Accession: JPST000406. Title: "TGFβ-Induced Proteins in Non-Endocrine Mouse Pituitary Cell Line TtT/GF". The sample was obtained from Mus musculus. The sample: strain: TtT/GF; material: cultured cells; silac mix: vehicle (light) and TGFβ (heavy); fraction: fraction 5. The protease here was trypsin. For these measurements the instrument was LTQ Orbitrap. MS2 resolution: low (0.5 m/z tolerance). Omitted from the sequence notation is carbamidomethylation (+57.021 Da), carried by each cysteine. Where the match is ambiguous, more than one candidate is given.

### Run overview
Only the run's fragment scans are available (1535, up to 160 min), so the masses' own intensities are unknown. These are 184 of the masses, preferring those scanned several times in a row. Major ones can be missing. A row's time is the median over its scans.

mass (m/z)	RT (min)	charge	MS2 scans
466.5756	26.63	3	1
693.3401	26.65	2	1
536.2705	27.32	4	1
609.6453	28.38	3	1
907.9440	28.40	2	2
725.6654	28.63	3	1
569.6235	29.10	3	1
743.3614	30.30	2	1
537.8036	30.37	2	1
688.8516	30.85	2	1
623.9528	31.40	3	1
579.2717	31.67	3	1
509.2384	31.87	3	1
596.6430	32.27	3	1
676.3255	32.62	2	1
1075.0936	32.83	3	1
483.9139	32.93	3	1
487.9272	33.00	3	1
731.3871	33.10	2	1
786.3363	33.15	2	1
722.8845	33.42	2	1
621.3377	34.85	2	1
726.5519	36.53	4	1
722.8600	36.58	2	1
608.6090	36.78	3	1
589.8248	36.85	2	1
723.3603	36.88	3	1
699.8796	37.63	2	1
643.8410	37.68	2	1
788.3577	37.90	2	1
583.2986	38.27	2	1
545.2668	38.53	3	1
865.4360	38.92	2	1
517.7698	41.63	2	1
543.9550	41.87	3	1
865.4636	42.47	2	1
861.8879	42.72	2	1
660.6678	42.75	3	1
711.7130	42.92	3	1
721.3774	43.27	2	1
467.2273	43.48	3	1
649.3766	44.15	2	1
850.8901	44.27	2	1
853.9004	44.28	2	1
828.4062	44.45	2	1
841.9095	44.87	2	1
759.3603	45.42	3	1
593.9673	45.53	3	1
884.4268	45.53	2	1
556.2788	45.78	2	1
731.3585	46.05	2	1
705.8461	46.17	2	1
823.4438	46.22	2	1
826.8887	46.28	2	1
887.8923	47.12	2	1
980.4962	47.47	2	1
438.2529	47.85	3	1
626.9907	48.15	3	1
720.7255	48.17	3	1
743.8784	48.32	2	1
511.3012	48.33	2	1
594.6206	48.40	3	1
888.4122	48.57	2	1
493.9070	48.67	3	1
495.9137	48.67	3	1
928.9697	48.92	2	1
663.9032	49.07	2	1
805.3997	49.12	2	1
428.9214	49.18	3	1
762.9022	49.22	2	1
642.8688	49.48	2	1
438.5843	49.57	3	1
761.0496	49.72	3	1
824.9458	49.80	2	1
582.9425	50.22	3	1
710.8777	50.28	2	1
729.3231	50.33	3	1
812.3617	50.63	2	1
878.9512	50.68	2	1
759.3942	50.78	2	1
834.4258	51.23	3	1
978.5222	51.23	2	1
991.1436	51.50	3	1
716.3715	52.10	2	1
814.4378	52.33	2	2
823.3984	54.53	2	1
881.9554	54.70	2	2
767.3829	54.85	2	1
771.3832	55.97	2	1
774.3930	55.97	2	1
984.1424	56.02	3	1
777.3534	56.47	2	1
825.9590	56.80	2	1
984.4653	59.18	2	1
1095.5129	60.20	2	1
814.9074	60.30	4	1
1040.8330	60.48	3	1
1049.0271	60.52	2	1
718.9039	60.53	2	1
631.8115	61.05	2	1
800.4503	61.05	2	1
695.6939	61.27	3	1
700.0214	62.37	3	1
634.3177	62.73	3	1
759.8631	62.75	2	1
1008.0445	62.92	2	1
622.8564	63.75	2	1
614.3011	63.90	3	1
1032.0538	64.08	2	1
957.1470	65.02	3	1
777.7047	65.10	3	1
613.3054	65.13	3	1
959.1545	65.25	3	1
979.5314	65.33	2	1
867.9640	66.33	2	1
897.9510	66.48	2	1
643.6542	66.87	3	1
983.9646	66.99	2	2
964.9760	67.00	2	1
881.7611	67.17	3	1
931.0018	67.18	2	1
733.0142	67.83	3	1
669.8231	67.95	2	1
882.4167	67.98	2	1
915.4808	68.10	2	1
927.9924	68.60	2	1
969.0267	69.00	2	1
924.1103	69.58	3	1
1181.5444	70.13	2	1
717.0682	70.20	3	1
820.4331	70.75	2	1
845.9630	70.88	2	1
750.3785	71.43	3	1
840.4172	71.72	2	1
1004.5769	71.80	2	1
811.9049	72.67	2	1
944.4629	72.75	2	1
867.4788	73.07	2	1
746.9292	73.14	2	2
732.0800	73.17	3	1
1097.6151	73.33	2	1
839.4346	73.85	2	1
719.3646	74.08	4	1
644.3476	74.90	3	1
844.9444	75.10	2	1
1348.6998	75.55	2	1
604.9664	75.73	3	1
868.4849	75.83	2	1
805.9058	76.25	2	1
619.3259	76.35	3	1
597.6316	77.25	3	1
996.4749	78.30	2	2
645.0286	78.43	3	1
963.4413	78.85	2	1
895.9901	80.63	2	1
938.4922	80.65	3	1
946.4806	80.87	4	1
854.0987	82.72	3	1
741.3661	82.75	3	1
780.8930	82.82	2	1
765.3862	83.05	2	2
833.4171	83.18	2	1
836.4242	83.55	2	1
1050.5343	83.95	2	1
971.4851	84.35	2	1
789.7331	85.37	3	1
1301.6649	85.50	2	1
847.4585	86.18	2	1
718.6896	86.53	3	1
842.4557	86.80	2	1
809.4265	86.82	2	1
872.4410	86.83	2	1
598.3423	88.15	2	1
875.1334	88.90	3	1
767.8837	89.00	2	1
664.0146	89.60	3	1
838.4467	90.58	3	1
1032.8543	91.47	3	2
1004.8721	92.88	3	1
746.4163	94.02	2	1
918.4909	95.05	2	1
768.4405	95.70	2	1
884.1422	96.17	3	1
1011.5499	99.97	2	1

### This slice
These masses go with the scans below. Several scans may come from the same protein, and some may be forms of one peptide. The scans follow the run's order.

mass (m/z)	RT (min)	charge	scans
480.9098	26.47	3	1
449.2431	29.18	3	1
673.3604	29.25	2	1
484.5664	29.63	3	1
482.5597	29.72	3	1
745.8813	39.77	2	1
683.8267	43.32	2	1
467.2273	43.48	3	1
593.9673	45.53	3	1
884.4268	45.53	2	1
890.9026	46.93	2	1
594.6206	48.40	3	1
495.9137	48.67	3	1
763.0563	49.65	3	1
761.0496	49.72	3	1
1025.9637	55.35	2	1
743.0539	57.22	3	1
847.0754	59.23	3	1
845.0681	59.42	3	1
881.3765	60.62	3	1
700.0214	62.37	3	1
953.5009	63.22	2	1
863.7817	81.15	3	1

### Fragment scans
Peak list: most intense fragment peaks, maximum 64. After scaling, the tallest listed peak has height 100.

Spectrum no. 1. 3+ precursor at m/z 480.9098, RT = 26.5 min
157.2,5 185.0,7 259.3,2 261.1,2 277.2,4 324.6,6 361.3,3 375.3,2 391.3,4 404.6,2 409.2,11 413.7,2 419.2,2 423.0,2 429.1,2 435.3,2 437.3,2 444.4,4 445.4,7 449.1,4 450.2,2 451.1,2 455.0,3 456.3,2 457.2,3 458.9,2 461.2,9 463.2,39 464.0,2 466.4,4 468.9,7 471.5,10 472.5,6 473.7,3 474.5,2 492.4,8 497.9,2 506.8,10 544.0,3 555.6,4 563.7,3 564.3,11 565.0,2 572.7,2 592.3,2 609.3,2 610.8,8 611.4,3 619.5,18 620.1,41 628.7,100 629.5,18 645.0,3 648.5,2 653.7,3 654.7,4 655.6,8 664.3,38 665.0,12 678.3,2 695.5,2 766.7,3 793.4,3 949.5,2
Ranking:
#1 LAEDDK[+6.0201]DGVMAHK[+6.0201], probability 0.99
From: Ubiquitin carboxyl-terminal hydrolase 9X (Usp9x, P70398) (or a close relative)
Peaks accounted for: 361.3 y3 | 492.4 y4 | 648.5 y6 | 324.6 y6(2+) | 506.8 y9(2+) | 564.3 y10(2+) | 628.7 y11(2+) | 664.3 y12(2+) | 185.0 b2 | 678.3 b6 | 793.4 b7 | 949.5 b9 | 645.0 b12(2+) | 620.1 y11-H2O(2+) | 655.6 y12-H2O(2+) | 157.2 a2

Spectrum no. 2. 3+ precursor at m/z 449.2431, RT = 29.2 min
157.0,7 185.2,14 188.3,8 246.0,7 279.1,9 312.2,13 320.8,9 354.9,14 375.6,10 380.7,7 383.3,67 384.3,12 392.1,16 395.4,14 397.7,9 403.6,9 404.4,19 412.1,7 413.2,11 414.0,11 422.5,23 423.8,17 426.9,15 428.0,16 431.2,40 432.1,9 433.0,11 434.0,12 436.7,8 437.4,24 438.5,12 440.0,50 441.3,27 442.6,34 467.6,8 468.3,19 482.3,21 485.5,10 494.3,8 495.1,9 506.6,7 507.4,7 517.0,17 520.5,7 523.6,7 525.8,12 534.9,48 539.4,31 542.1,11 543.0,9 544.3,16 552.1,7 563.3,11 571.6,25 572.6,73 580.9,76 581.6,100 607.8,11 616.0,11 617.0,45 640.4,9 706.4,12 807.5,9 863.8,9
Ranking:
#1 LAEK[+6.0201]EETGVAMR[+6.0201], probability 0.99
From: Protein-glutamine gamma-glutamyltransferase 2 (Tgm2, P21981)
Peaks accounted for: 312.2 y2 | 383.3 y3 | 539.4 y5 | 640.4 y6 | 320.8 y6(2+) | 517.0 y9(2+) | 581.6 y10(2+) | 617.0 y11(2+) | 185.2 b2 | 706.4 b6 | 807.5 b7 | 404.4 b7(2+) | 433.0 b8(2+) | 395.4 b7-H2O(2+) | 482.3 y4 or b9(2+) | 384.3 y3+i

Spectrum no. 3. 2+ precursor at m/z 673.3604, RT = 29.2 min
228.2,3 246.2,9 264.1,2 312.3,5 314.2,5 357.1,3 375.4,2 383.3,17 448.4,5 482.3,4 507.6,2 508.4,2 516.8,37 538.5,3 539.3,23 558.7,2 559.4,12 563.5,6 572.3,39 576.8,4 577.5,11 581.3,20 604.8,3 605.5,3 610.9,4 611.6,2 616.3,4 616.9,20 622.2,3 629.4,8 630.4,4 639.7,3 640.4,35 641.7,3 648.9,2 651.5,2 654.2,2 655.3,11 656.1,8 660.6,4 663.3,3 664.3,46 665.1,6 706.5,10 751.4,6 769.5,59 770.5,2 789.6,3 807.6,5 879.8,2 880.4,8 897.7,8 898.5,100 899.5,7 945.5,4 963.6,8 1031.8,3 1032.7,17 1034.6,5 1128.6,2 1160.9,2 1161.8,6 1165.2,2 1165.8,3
Same neutral mass as scan 2, in a different charge state and at about the same time. Shared peaks include scan 2's b7, y2, y3, y5, y6, y9(2+), y10(2+) and y11(2+).
Ranking:
#1 LAEK[+6.0201]EETGVAMR[+6.0201], probability 0.99
From: Protein-glutamine gamma-glutamyltransferase 2 (Tgm2, P21981)
Peaks accounted for: 312.3 y2 | 383.3 y3 | 482.3 y4 | 539.3 y5 | 640.4 y6 | 769.5 y7 | 898.5 y8 | 1032.7 y9 | 516.8 y9(2+) | 1161.8 y10 | 581.3 y10(2+) | 616.9 y11(2+) | 314.2 b3 | 448.4 b4 | 577.5 b5 | 706.5 b6 | 807.6 b7 | 963.6 b9 | 1034.6 b10 | 751.4 y7-H2O | 880.4 y8-H2O | 559.4 b5-H2O | 664.3 precursor-H2O(2+) | 770.5 y7+i | 899.5 y8+i

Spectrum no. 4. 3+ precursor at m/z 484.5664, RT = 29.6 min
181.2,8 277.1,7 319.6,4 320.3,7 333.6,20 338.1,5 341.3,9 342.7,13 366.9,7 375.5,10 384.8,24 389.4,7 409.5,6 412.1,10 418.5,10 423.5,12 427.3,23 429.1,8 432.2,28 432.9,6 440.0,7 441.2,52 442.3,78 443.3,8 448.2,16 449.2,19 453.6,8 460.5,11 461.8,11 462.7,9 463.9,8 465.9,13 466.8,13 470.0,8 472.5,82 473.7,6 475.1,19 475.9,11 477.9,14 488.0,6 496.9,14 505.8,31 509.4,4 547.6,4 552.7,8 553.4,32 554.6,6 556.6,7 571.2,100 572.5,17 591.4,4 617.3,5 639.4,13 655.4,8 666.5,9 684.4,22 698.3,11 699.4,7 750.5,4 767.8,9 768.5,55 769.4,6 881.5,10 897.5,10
Ranking:
#1 ISHATEELETCR[+6.0201], probability 0.99
From: Melanoma inhibitory activity protein 2 (Mia2, Q91ZV0)
Peaks accounted for: 181.2 y1 | 341.3 y2 | 442.3 y3 | 571.2 y4 | 684.4 y5 | 338.1 b3 | 639.4 b6 | 768.5 b7 | 384.8 b7(2+) | 881.5 b8 | 441.2 b8(2+) | 505.8 b9(2+) | 617.3 y10-H2O(2+) | 750.5 b7-H2O | 432.2 b8-H2O(2+) | 496.9 b9-H2O(2+) | 443.3 y3+i | 769.4 b7+i

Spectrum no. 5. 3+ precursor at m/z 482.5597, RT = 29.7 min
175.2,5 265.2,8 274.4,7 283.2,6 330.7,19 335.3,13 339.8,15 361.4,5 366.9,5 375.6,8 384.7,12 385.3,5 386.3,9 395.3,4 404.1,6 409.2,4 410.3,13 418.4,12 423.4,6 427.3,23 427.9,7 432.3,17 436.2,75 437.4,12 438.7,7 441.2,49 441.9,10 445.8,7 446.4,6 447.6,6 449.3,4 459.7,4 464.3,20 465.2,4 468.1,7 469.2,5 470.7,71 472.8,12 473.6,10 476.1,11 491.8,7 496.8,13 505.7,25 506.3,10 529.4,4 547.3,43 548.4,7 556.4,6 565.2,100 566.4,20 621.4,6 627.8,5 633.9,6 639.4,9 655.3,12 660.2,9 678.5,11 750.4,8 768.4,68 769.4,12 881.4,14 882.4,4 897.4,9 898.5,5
Against scan 4, this peptide measures about 6.02 Da lighter. The peaks in common include scan 4's b6, b7, b7(2+), b8, b8(2+) and b9(2+). Shifted by that mass: that scan's y1 to 175.2, y2 to 335.3, y3 to 436.2, y4 to 565.2, y5 to 678.5.
Ranking:
#1 ISHATEELETCR, probability 0.99
From: Melanoma inhibitory activity protein 2 (Mia2, Q91ZV0)
Peaks accounted for: 175.2 y1 | 335.3 y2 | 436.2 y3 | 565.2 y4 | 283.2 y4(2+) | 678.5 y5 | 339.8 y5(2+) | 409.2 b4 | 639.4 b6 | 768.4 b7 | 384.7 b7(2+) | 881.4 b8 | 441.2 b8(2+) | 505.7 b9(2+) | 556.4 b10(2+) | 750.4 b7-H2O | 432.3 b8-H2O(2+) | 496.8 b9-H2O(2+) | 547.3 b10-H2O(2+) or y4-H2O | 437.4 y3+i | 566.4 y4+i | 769.4 b7+i | 882.4 b8+i

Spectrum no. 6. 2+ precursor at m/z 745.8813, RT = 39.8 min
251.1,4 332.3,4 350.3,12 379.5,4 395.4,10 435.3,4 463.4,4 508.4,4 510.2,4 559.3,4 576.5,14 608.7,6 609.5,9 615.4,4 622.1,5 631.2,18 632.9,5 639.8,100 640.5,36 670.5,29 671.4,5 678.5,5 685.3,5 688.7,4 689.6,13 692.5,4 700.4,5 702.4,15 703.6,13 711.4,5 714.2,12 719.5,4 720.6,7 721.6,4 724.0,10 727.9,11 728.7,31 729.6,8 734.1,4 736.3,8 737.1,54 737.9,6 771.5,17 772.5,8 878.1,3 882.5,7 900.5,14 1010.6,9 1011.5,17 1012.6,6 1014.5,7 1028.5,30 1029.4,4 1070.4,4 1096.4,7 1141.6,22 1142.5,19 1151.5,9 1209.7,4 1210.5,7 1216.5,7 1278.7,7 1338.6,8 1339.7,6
Ranking:
#1 IVHLQETCDLEK[+6.0201], probability 0.99
From: Neurolysin, mitochondrial (Nln, Q91YP2)
Peaks accounted for: 395.4 y3 | 510.2 y4 | 670.5 y5 | 771.5 y6 | 900.5 y7 | 1028.5 y8 | 1141.6 y9 | 1278.7 y10 | 639.8 y10(2+) | 689.6 y11(2+) | 350.3 b3 | 463.4 b4 | 720.6 b6 | 1096.4 b9 | 1209.7 b10 | 1338.6 b11 | 882.5 y7-H2O | 1011.5 y8-NH3 | 332.3 b3-H2O | 702.4 b6-H2O | 692.5 a6 | 737.1 precursor-H2O(2+) | 671.4 y5+i | 721.6 b6+i | 772.5 y6+i | 1012.6 y8-NH3+i | 1029.4 y8+i | 1142.5 y9+i | 1339.7 b11+i

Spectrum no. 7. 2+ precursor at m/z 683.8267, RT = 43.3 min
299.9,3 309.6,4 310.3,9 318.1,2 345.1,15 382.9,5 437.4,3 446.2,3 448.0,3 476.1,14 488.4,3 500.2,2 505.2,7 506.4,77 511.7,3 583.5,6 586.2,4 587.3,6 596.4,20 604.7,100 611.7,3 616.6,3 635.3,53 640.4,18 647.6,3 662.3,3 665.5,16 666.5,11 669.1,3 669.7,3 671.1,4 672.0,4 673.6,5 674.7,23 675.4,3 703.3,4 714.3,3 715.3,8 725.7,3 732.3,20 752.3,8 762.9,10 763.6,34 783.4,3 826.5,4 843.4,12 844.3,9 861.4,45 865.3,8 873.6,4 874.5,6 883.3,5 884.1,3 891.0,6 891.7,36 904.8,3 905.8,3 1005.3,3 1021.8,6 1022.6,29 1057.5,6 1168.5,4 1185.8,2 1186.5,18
Ranking:
#1 SAWMQQEPVER[+6.0201], probability 0.99
From: Ribosome biogenesis protein BOP1 (Bop1, P97452)
Peaks accounted for: 310.3 y2 | 506.4 y4 | 635.3 y5 | 763.6 y6 | 891.7 y7 | 1022.6 y8 | 604.7 y9(2+) | 640.4 y10(2+) | 345.1 b3 | 476.1 b4 | 732.3 b6 | 861.4 b7 | 1057.5 b9 | 1186.5 b10 | 488.4 y4-H2O | 874.5 y7-NH3 | 586.2 b5-H2O | 587.3 b5-NH3 | 714.3 b6-H2O | 715.3 b6-NH3 | 843.4 b7-H2O | 1168.5 b10-H2O | 674.7 precursor-H2O(2+)

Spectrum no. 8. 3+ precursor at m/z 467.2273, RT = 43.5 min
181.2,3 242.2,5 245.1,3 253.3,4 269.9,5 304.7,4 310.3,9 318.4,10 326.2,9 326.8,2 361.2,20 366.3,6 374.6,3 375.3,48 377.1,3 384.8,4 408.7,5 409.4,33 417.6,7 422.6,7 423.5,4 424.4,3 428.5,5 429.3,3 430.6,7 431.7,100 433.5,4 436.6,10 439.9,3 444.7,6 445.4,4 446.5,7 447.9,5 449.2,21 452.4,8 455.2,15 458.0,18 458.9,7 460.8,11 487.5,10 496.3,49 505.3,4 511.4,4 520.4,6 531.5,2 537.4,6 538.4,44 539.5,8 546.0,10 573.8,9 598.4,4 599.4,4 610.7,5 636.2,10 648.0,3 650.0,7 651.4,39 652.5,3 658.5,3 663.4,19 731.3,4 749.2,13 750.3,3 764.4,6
Ranking:
#1 DHHDMLLEVER[+6.0201], probability 0.99
From: Unconventional myosin-VIIa (Myo7a, P97479)
Peaks accounted for: 181.2 y1 | 310.3 y2 | 409.4 y3 | 538.4 y4 | 651.4 y5 | 326.2 y5(2+) | 764.4 y6 | 505.3 b4 | 636.2 b5 | 749.2 b6 | 375.3 b6(2+) | 431.7 b7(2+) | 496.3 b8(2+) | 546.0 b9(2+) | 487.5 b8-H2O(2+) | 539.5 y4+i | 652.5 y5+i | 750.3 b6+i

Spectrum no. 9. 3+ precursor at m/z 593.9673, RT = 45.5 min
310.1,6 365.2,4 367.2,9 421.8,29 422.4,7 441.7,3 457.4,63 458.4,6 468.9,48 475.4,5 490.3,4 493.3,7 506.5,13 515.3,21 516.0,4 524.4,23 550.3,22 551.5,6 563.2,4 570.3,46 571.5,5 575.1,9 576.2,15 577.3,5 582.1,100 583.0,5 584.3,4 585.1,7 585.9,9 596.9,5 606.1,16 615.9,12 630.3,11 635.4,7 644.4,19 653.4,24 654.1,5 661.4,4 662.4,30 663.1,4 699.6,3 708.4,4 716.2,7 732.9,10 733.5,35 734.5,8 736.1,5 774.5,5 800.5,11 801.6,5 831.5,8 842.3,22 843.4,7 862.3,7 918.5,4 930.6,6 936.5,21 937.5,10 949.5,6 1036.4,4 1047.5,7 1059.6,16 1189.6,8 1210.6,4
Ranking:
#1 K[+6.0201]TEQGPPSSEYIFER[+6.0201], probability 0.99
From: Ornithine aminotransferase, mitochondrial (Oat, P29758)
Peaks accounted for: 457.4 y3 | 570.3 y4 | 733.5 y5 | 367.2 y5(2+) | 949.5 y7 | 615.9 y10(2+) | 644.4 y11(2+) | 708.4 y12(2+) | 365.2 b3 | 493.3 b4 | 550.3 b5 | 831.5 b8 | 918.5 b9 | 1047.5 b10 | 524.4 b10(2+) | 1210.6 b11 | 606.1 b11(2+) | 662.4 b12(2+) | 736.1 b13(2+) | 800.5 b14(2+) | 630.3 b6-NH3 | 515.3 b10-H2O(2+) | 653.4 b12-H2O(2+) | 458.4 y3+i | 551.5 b5+i | 571.5 y4+i | 734.5 y5+i

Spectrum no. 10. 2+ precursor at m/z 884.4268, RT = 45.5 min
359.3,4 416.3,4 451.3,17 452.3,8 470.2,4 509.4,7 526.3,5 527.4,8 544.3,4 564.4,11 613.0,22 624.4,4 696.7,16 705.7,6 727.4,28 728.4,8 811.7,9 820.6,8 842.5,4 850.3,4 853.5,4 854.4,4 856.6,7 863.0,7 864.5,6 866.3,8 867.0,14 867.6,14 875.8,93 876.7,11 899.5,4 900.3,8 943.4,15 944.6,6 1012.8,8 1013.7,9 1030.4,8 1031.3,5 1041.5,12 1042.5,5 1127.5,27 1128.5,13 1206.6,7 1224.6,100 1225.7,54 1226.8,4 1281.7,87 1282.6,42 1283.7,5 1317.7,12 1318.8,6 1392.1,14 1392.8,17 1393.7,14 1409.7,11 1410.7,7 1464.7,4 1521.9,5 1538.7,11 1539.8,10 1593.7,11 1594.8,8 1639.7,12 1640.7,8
Ranking:
#1 KTEQGPPSSEYIFER, probability 0.99
From: Ornithine aminotransferase, mitochondrial (Oat, P29758)
Peaks accounted for: 451.3 y3 | 564.4 y4 | 727.4 y5 | 856.6 y6 | 943.4 y7 | 1030.4 y8 | 1127.5 y9 | 1224.6 y10 | 613.0 y10(2+) | 1281.7 y11 | 1409.7 y12 | 1538.7 y13 | 1639.7 y14 | 820.6 y14(2+) | 359.3 b3 | 544.3 b5 | 1041.5 b10 | 1317.7 b12 | 1464.7 b13 | 1593.7 b14 | 1206.6 y10-H2O | 470.2 b4-NH3 | 526.3 b5-H2O | 527.4 b5-NH3 | 624.4 b6-NH3 | 875.8 precursor-H2O(2+) | 728.4 y5+i | 944.6 y7+i | 1031.3 y8+i | 1042.5 b10+i | 1128.5 y9+i | 1225.7 y10+i | 1282.6 y11+i | 1318.8 b12+i | 1410.7 y12+i | 1539.8 y13+i | 1594.8 b14+i | 1640.7 y14+i

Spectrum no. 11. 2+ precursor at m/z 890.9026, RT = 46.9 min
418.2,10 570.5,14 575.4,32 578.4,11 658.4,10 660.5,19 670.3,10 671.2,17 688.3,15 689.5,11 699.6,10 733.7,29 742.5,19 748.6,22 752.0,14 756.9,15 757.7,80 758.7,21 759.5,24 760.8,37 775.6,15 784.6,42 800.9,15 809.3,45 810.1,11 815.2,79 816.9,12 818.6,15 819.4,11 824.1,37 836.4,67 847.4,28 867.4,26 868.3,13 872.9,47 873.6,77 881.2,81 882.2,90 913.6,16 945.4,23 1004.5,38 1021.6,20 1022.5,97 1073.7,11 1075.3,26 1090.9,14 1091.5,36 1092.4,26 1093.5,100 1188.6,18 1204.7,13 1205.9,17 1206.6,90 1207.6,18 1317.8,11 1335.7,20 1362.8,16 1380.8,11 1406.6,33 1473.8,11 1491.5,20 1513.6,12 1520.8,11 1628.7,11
Ranking:
#1 RSSSEESENAEKWNK, probability 0.75
From: Homeobox protein goosecoid (Gsc, Q02591), if the peptide is right
Peaks accounted for: 575.4 y4 | 775.6 y6 | 418.2 b4 | 1206.6 b11 | 658.4 b6-H2O | 882.2 precursor-H2O(2+) | 1207.6 b11+i

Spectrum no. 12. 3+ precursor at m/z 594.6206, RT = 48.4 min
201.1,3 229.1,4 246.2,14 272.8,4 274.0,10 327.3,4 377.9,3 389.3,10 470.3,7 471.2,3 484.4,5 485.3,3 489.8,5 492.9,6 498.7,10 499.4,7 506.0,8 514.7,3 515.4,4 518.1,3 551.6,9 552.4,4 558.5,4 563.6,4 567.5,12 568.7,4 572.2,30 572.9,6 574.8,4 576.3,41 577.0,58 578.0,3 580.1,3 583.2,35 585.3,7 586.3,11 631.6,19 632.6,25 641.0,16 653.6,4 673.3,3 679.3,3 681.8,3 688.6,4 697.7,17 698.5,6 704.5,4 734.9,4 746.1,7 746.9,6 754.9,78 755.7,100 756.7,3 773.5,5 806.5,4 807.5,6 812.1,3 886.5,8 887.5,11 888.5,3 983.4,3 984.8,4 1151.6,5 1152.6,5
Ranking:
#1 CIDLEPDNATTYVHK[+6.0201], probability 0.99
From: Mitochondrial import receptor subunit TOM70 (Tomm70, Q9CZW5)
Peaks accounted for: 653.6 y5 | 1151.6 y10 | 576.3 y10(2+) | 641.0 y11(2+) | 754.9 y13(2+) | 274.0 b2 | 631.6 b5 | 567.5 y10-H2O(2+) | 484.4 b4-H2O | 246.2 a2 | 389.3 y3 or b3 | 697.7 y12(2+) or b12(2+) | 1152.6 y10+i

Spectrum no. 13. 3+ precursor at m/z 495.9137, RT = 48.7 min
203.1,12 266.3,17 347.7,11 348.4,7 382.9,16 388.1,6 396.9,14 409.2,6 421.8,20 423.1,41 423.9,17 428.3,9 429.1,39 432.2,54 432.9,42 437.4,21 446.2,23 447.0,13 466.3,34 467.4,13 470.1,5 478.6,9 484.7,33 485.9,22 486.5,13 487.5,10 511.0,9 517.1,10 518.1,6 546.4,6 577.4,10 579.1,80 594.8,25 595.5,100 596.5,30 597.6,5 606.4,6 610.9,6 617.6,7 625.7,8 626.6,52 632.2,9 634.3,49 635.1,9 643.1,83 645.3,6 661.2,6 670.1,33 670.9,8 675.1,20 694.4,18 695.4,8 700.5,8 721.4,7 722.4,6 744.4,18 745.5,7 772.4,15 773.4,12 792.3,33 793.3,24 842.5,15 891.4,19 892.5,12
Ranking:
#1 FSAHYDAVEAELK[+6.0201], probability 0.99
From: Protein FAM50A (Fam50a, Q9WV03) (or a close relative)
Peaks accounted for: 266.3 y2 | 466.3 y4 | 595.5 y5 | 694.4 y6 | 347.7 y6(2+) | 626.6 y11(2+) | 670.1 y12(2+) | 606.4 b5 | 721.4 b6 | 792.3 b7 | 396.9 b7(2+) | 891.4 b8 | 446.2 b8(2+) | 511.0 b9(2+) | 546.4 b10(2+) | 610.9 b11(2+) | 577.4 y5-H2O | 467.4 y4+i | 596.5 y5+i | 695.4 y6+i | 892.5 b8+i

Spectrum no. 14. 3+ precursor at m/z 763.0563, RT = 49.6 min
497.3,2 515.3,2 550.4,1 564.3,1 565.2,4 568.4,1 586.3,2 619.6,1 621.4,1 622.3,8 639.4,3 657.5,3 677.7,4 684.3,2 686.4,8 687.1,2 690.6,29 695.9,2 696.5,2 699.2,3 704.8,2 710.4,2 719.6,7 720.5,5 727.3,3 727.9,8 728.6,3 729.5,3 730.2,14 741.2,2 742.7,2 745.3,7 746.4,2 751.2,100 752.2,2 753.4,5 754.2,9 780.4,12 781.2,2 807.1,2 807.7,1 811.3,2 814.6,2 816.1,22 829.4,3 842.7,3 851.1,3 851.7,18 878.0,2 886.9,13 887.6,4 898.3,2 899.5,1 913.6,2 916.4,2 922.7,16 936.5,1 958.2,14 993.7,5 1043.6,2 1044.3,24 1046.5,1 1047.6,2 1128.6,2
Ranking:
#1 VTTAAAAAATSQDPEQHLTELR[+6.0201], probability 0.99
From: COP9 signalosome complex subunit 7a (Cops7a, Q9CZ04)
Peaks accounted for: 1128.6 y9 | 686.4 y11(2+) | 780.4 y13(2+) | 816.1 y14(2+) | 851.7 y15(2+) | 886.9 y16(2+) | 922.7 y17(2+) | 958.2 y18(2+) | 829.4 b10 | 1044.3 b12 | 811.3 b10-H2O | 730.2 y12(2+) or y21(3+)

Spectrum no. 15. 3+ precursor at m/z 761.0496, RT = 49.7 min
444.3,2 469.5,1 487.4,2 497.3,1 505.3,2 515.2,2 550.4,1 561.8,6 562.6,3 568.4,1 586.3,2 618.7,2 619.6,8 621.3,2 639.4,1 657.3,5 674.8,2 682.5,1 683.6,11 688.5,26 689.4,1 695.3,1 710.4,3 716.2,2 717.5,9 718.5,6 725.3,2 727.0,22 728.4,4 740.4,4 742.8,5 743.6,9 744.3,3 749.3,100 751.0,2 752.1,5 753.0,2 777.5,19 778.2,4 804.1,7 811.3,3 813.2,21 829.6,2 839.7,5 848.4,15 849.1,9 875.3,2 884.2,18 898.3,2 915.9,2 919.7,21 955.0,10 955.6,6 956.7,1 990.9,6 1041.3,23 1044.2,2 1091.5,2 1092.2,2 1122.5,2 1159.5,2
Relative to scan 14, this peptide measures about 6.02 Da lighter. Recurring here: scan 14's b10. Moved by the same mass, divided by the ion's charge: that scan's y11(2+) to 683.6, y13(2+) to 777.5, y14(2+) to 813.2, y15(2+) to 848.4, y16(2+) to 884.2.
Ranking:
#1 VTTAAAAAATSQDPEQHLTELR, probability 0.99
From: COP9 signalosome complex subunit 7a (Cops7a, Q9CZ04)
Peaks accounted for: 561.8 y9(2+) | 683.6 y11(2+) | 727.0 y12(2+) | 777.5 y13(2+) | 813.2 y14(2+) | 848.4 y15(2+) | 884.2 y16(2+) | 919.7 y17(2+) | 955.0 y18(2+) | 1041.3 y20(2+) | 586.3 b7 | 657.3 b8 | 728.4 b9 | 829.6 b10 | 1159.5 b13 | 710.4 b9-H2O

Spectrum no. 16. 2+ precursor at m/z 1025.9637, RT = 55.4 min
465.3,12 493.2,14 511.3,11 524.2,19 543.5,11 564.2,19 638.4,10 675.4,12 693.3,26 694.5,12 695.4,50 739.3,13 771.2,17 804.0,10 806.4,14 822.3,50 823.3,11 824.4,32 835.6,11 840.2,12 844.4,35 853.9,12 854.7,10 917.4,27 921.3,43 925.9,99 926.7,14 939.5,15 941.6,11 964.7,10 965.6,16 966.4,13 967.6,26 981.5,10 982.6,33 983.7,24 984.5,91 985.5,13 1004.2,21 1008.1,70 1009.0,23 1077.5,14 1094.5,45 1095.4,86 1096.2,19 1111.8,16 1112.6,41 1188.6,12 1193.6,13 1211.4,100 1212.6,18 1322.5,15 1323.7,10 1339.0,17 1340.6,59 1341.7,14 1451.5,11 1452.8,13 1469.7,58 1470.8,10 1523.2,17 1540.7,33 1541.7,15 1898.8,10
Ranking:
#1 TVYFAEEVQCEGNSFHK[+6.0201], probability 0.99
From: Cysteine and glycine-rich protein 1 (Csrp1, P97315)
Peaks accounted for: 524.2 y4 | 638.4 y5 | 695.4 y6 | 824.4 y7 | 984.5 y8 | 1112.6 y9 | 1211.4 y10 | 1340.6 y11 | 1469.7 y12 | 1540.7 y13 | 844.4 y14(2+) | 925.9 y15(2+) | 511.3 b4 | 939.5 b8 | 1898.8 b16 | 806.4 y7-H2O | 1193.6 y10-H2O | 564.2 b5-H2O | 693.3 b6-H2O | 822.3 b7-H2O | 493.2 b4-H2O or y8(2+) | 694.5 b6-H2O+i | 823.3 b7-H2O+i | 985.5 y8+i | 1212.6 y10+i | 1341.7 y11+i | 1470.8 y12+i | 1541.7 y13+i

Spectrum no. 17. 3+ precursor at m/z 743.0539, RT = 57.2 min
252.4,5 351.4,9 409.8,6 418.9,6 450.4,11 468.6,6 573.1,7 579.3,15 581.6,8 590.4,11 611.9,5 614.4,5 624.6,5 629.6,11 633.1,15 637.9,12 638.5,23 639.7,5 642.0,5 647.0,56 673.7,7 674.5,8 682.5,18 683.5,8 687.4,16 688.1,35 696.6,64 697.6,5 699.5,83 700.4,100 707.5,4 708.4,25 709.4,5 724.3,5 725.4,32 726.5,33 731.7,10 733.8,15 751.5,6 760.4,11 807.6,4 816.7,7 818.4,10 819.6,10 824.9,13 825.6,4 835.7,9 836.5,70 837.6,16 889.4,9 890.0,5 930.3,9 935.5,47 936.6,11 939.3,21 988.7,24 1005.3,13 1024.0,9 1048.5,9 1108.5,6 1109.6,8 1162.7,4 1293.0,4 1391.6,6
Ranking:
#1 FAGAHLGPEGQNLVQEEVVAR[+6.0201], probability 0.99
From: tRNA-dihydrouridine(47) synthase [NAD(P)(+)]-like (Dus3l, Q91XI1)
Peaks accounted for: 351.4 y3 | 450.4 y4 | 708.4 y6 | 836.5 y7 | 418.9 y7(2+) | 935.5 y8 | 1048.5 y9 | 1162.7 y10 | 674.5 y12(2+) | 1005.3 y19(2+) | 590.4 b12(2+) | 647.0 b13(2+) | 1391.6 b14 | 696.6 b14(2+) | 760.4 b15(2+) | 824.9 b16(2+) | 889.4 b17(2+) | 939.3 b18(2+) | 988.7 b19(2+) | 1024.0 b20(2+) | 818.4 y7-H2O | 637.9 b13-H2O(2+) | 687.4 b14-H2O(2+) | 579.3 y5 or b6-H2O | 709.4 y6+i | 837.6 y7+i | 936.6 y8+i

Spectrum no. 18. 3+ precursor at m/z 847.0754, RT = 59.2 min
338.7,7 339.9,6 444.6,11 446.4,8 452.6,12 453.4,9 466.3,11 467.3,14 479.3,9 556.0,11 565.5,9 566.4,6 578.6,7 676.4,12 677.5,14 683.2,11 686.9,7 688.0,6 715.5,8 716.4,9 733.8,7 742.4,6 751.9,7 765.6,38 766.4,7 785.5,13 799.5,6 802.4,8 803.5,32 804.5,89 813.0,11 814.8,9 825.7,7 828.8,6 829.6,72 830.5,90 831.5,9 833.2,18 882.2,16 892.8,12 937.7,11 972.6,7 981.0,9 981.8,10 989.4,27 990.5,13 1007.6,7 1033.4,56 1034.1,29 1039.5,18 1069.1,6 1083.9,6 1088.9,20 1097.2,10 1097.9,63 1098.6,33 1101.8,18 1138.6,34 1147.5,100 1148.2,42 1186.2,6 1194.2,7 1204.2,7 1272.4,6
Ranking:
#1 VFVESSETVDHQAAFTDSHLWK[+6.0201], probability 0.99
From: Ubiquitin carboxyl-terminal hydrolase 47 (Usp47, Q8BY87)
Peaks accounted for: 452.6 y3 | 676.4 y5 | 892.8 y7 | 1039.5 y8 | 556.0 y9(2+) | 989.4 y17(2+) | 1033.4 y18(2+) | 1097.9 y19(2+) | 1147.5 y20(2+) | 1194.2 b21(2+)

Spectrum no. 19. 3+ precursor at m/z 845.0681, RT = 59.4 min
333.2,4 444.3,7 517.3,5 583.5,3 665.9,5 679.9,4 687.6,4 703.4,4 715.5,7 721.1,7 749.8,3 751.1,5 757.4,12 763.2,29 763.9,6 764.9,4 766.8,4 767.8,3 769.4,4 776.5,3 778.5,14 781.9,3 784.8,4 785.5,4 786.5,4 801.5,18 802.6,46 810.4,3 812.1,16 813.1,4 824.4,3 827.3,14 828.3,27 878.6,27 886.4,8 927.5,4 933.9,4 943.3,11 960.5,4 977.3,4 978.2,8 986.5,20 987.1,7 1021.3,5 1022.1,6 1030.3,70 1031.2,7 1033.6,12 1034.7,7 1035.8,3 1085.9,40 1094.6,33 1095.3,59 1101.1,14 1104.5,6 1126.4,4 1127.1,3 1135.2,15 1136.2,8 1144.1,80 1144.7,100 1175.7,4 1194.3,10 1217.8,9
Against scan 18, the neutral mass is about 6.02 Da lighter. Shared peaks include that scan's b21(2+). Shifted by that mass, divided by the ion's charge: scan 18's y7 to 886.4, y8 to 1033.6, y17(2+) to 986.5, y18(2+) to 1030.3, y19(2+) to 1094.6.
Ranking:
#1 VFVESSETVDHQAAFTDSHLWK, probability 0.99
From: Ubiquitin carboxyl-terminal hydrolase 47 (Usp47, Q8BY87)
Peaks accounted for: 333.2 y2 | 583.5 y4 | 785.5 y6 | 886.4 y7 | 1033.6 y8 | 1104.5 y9 | 1175.7 y10 | 721.1 y12(2+) | 828.3 y14(2+) | 878.6 y15(2+) | 943.3 y16(2+) | 986.5 y17(2+) | 1030.3 y18(2+) | 1094.6 y19(2+) | 1144.1 y20(2+) | 763.2 y20(3+) | 1217.8 y21(2+) | 812.1 y21(3+) | 679.9 b12(2+) | 715.5 b13(2+) | 824.4 b15(2+) | 1101.1 b20(2+) | 1194.3 b21(2+) | 1135.2 y20-H2O(2+) | 960.5 b9-H2O | 778.5 b7 or y13(2+) | 1034.7 y8+i

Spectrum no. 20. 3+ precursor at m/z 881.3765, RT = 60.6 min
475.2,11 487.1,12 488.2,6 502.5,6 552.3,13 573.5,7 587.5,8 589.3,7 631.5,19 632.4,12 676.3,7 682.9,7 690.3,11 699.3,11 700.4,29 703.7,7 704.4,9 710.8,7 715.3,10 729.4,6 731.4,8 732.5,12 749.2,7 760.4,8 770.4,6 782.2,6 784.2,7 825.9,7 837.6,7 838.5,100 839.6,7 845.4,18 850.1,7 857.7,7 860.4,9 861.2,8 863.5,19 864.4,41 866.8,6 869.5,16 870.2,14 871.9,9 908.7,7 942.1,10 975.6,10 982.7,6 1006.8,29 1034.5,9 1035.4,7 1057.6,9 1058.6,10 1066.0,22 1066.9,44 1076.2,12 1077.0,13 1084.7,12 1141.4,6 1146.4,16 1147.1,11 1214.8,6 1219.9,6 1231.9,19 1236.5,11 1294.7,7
Ranking:
#1 FGFCPM[+15.9949]AAHEEICTTNEGVMYR[+6.0201], probability 0.95
From: Fibronectin (Fn1, P11276)
Peaks accounted for: 475.2 y3 | 631.5 y5 | 760.4 y6 | 975.6 y8 | 1236.5 y10 | 908.7 y15(2+) | 1066.0 y18(2+) | 942.1 b16(2+) | 1006.8 b17(2+) | 1084.7 b19(2+) | 1231.9 b21(2+) | 1058.6 y9-H2O | 1146.4 b10-H2O or y19(2+)

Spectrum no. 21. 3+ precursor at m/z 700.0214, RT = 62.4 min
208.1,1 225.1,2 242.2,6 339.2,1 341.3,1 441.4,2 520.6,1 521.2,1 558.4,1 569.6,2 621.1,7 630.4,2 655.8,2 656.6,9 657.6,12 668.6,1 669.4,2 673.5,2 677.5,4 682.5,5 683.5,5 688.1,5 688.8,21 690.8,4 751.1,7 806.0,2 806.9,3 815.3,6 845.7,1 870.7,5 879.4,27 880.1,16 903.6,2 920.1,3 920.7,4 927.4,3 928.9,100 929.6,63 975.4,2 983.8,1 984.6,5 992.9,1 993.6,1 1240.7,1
Ranking:
#1 LQVEQFLAEHGSEYQSVK[+6.0201], probability 0.99
From: Procollagen-lysine,2-oxoglutarate 5-dioxygenase 1 (Plod1, Q9R0E2)
Peaks accounted for: 621.1 y11(2+) | 677.5 y12(2+) | 751.1 y13(2+) | 815.3 y14(2+) | 879.4 y15(2+) | 928.9 y16(2+) | 242.2 b2 | 929.6 b8 | 806.0 y14-H2O(2+) | 920.1 y16-H2O(2+) | 656.6 y17-H2O(3+)

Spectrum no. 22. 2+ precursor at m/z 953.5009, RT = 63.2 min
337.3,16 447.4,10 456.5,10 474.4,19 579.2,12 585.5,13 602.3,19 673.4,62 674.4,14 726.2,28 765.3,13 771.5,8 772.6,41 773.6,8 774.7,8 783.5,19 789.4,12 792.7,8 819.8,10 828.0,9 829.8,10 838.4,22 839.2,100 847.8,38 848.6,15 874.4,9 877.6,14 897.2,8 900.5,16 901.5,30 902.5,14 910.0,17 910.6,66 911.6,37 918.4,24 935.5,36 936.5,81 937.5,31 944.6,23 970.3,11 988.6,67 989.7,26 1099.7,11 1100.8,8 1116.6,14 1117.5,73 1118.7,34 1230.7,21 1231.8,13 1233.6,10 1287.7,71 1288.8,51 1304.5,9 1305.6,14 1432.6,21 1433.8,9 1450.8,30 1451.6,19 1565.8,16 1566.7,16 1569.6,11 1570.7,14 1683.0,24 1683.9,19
Ranking:
#1 LVQDYGLESEVAQHLAK[+6.0201], probability 0.99
From: Glycerol-3-phosphate dehydrogenase, mitochondrial (Gpd2, Q64521)
Peaks accounted for: 337.3 y3 | 474.4 y4 | 673.4 y6 | 772.6 y7 | 901.5 y8 | 988.6 y9 | 1117.5 y10 | 1230.7 y11 | 1287.7 y12 | 1450.8 y13 | 726.2 y13(2+) | 1565.8 y14 | 783.5 y14(2+) | 847.8 y15(2+) | 897.2 y16(2+) | 789.4 b7 | 918.4 b8 | 1233.6 b11 | 1304.5 b12 | 1432.6 b13 | 1569.6 b14 | 1683.0 b15 | 877.6 b16(2+) | 585.5 y5-NH3 | 771.5 b7-H2O | 900.5 b8-H2O | 1116.6 b10-H2O | 456.5 b4 or y4-H2O | 602.3 y5 or b5-NH3 | 944.6 precursor-H2O(2+) | 674.4 y6+i | 773.6 y7+i | 902.5 y8+i | 989.7 y9+i | 1118.7 y10+i | 1231.8 y11+i | 1288.8 y12+i | 1433.8 b13+i | 1451.6 y13+i | 1566.7 y14+i | 1683.9 b15+i

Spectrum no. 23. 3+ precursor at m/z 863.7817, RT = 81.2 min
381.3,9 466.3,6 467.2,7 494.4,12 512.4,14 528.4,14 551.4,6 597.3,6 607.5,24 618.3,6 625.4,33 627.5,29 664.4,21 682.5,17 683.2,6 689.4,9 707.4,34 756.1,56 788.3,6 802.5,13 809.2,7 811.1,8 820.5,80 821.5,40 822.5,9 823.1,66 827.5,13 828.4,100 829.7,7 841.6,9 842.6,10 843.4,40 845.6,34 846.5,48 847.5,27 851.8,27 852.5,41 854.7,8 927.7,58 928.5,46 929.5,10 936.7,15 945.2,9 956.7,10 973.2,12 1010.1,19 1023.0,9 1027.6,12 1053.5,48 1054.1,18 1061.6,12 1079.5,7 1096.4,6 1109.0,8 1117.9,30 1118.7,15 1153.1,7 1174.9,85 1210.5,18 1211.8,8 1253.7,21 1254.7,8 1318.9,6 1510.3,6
Ranking:
#1 QLLESFQVK[+6.0201]PCPEAISEVFNNK[+6.0201], probability 0.99
From: CD9 antigen (Cd9, P40240)
Peaks accounted for: 381.3 y3 | 528.4 y4 | 843.4 y7 | 956.7 y8 | 1027.6 y9 | 1253.7 y11 | 707.4 y12(2+) | 756.1 y13(2+) | 823.1 y14(2+) | 936.7 y16(2+) | 1010.1 y17(2+) | 1053.5 y18(2+) | 1174.9 y20(2+) | 846.5 b7 | 1079.5 b9 | 618.3 y11-H2O(2+) | 466.3 b4-H2O | 467.2 b4-NH3 | 828.4 b7-H2O | 1061.6 b9-H2O | 973.2 b17-H2O(2+) | 1153.1 b20-H2O(2+) | 627.5 y5 or y11(2+) | 847.5 b7+i | 1254.7 y11+i

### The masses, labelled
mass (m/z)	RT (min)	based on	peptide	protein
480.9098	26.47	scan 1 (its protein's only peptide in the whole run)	LAEDDK[+6.0201]DGVMAHK[+6.0201]	Usp9x (or a close relative) (rests on one peptide)
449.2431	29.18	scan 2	LAEK[+6.0201]EETGVAMR[+6.0201]	Tgm2
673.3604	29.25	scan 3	LAEK[+6.0201]EETGVAMR[+6.0201]	Tgm2
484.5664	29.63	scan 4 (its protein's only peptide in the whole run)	ISHATEELETCR[+6.0201]	Mia2 (rests on one peptide)
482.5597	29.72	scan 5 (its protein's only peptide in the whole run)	ISHATEELETCR	Mia2 (rests on one peptide)
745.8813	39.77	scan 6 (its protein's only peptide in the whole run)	IVHLQETCDLEK[+6.0201]	Nln (rests on one peptide)
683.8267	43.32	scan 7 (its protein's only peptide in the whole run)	SAWMQQEPVER[+6.0201]	Bop1 (rests on one peptide)
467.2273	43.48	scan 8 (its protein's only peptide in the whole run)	DHHDMLLEVER[+6.0201]	Myo7a (rests on one peptide)
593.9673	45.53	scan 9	K[+6.0201]TEQGPPSSEYIFER[+6.0201]	Oat
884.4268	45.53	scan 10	KTEQGPPSSEYIFER	Oat
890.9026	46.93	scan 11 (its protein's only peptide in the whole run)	RSSSEESENAEKWNK (uncertain)	Gsc, if the peptide is right (rests on one peptide)
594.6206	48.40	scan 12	CIDLEPDNATTYVHK[+6.0201]	Tomm70
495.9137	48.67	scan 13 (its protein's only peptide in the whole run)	FSAHYDAVEAELK[+6.0201]	Fam50a (or a close relative) (rests on one peptide)
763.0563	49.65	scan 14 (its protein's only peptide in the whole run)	VTTAAAAAATSQDPEQHLTELR[+6.0201]	Cops7a (rests on one peptide)
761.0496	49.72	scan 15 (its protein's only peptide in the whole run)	VTTAAAAAATSQDPEQHLTELR	Cops7a (rests on one peptide)
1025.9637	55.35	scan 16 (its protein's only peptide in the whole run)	TVYFAEEVQCEGNSFHK[+6.0201]	Csrp1 (rests on one peptide)
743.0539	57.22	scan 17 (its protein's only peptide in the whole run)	FAGAHLGPEGQNLVQEEVVAR[+6.0201]	Dus3l (rests on one peptide)
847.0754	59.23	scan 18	VFVESSETVDHQAAFTDSHLWK[+6.0201]	Usp47
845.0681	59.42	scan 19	VFVESSETVDHQAAFTDSHLWK	Usp47
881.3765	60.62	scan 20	FGFCPM[+15.9949]AAHEEICTTNEGVMYR[+6.0201]	Fn1
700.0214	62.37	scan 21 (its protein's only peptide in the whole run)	LQVEQFLAEHGSEYQSVK[+6.0201]	Plod1 (rests on one peptide)
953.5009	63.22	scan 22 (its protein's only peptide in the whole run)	LVQDYGLESEVAQHLAK[+6.0201]	Gpd2 (rests on one peptide)
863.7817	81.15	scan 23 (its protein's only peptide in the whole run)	QLLESFQVK[+6.0201]PCPEAISEVFNNK[+6.0201]	Cd9 (rests on one peptide)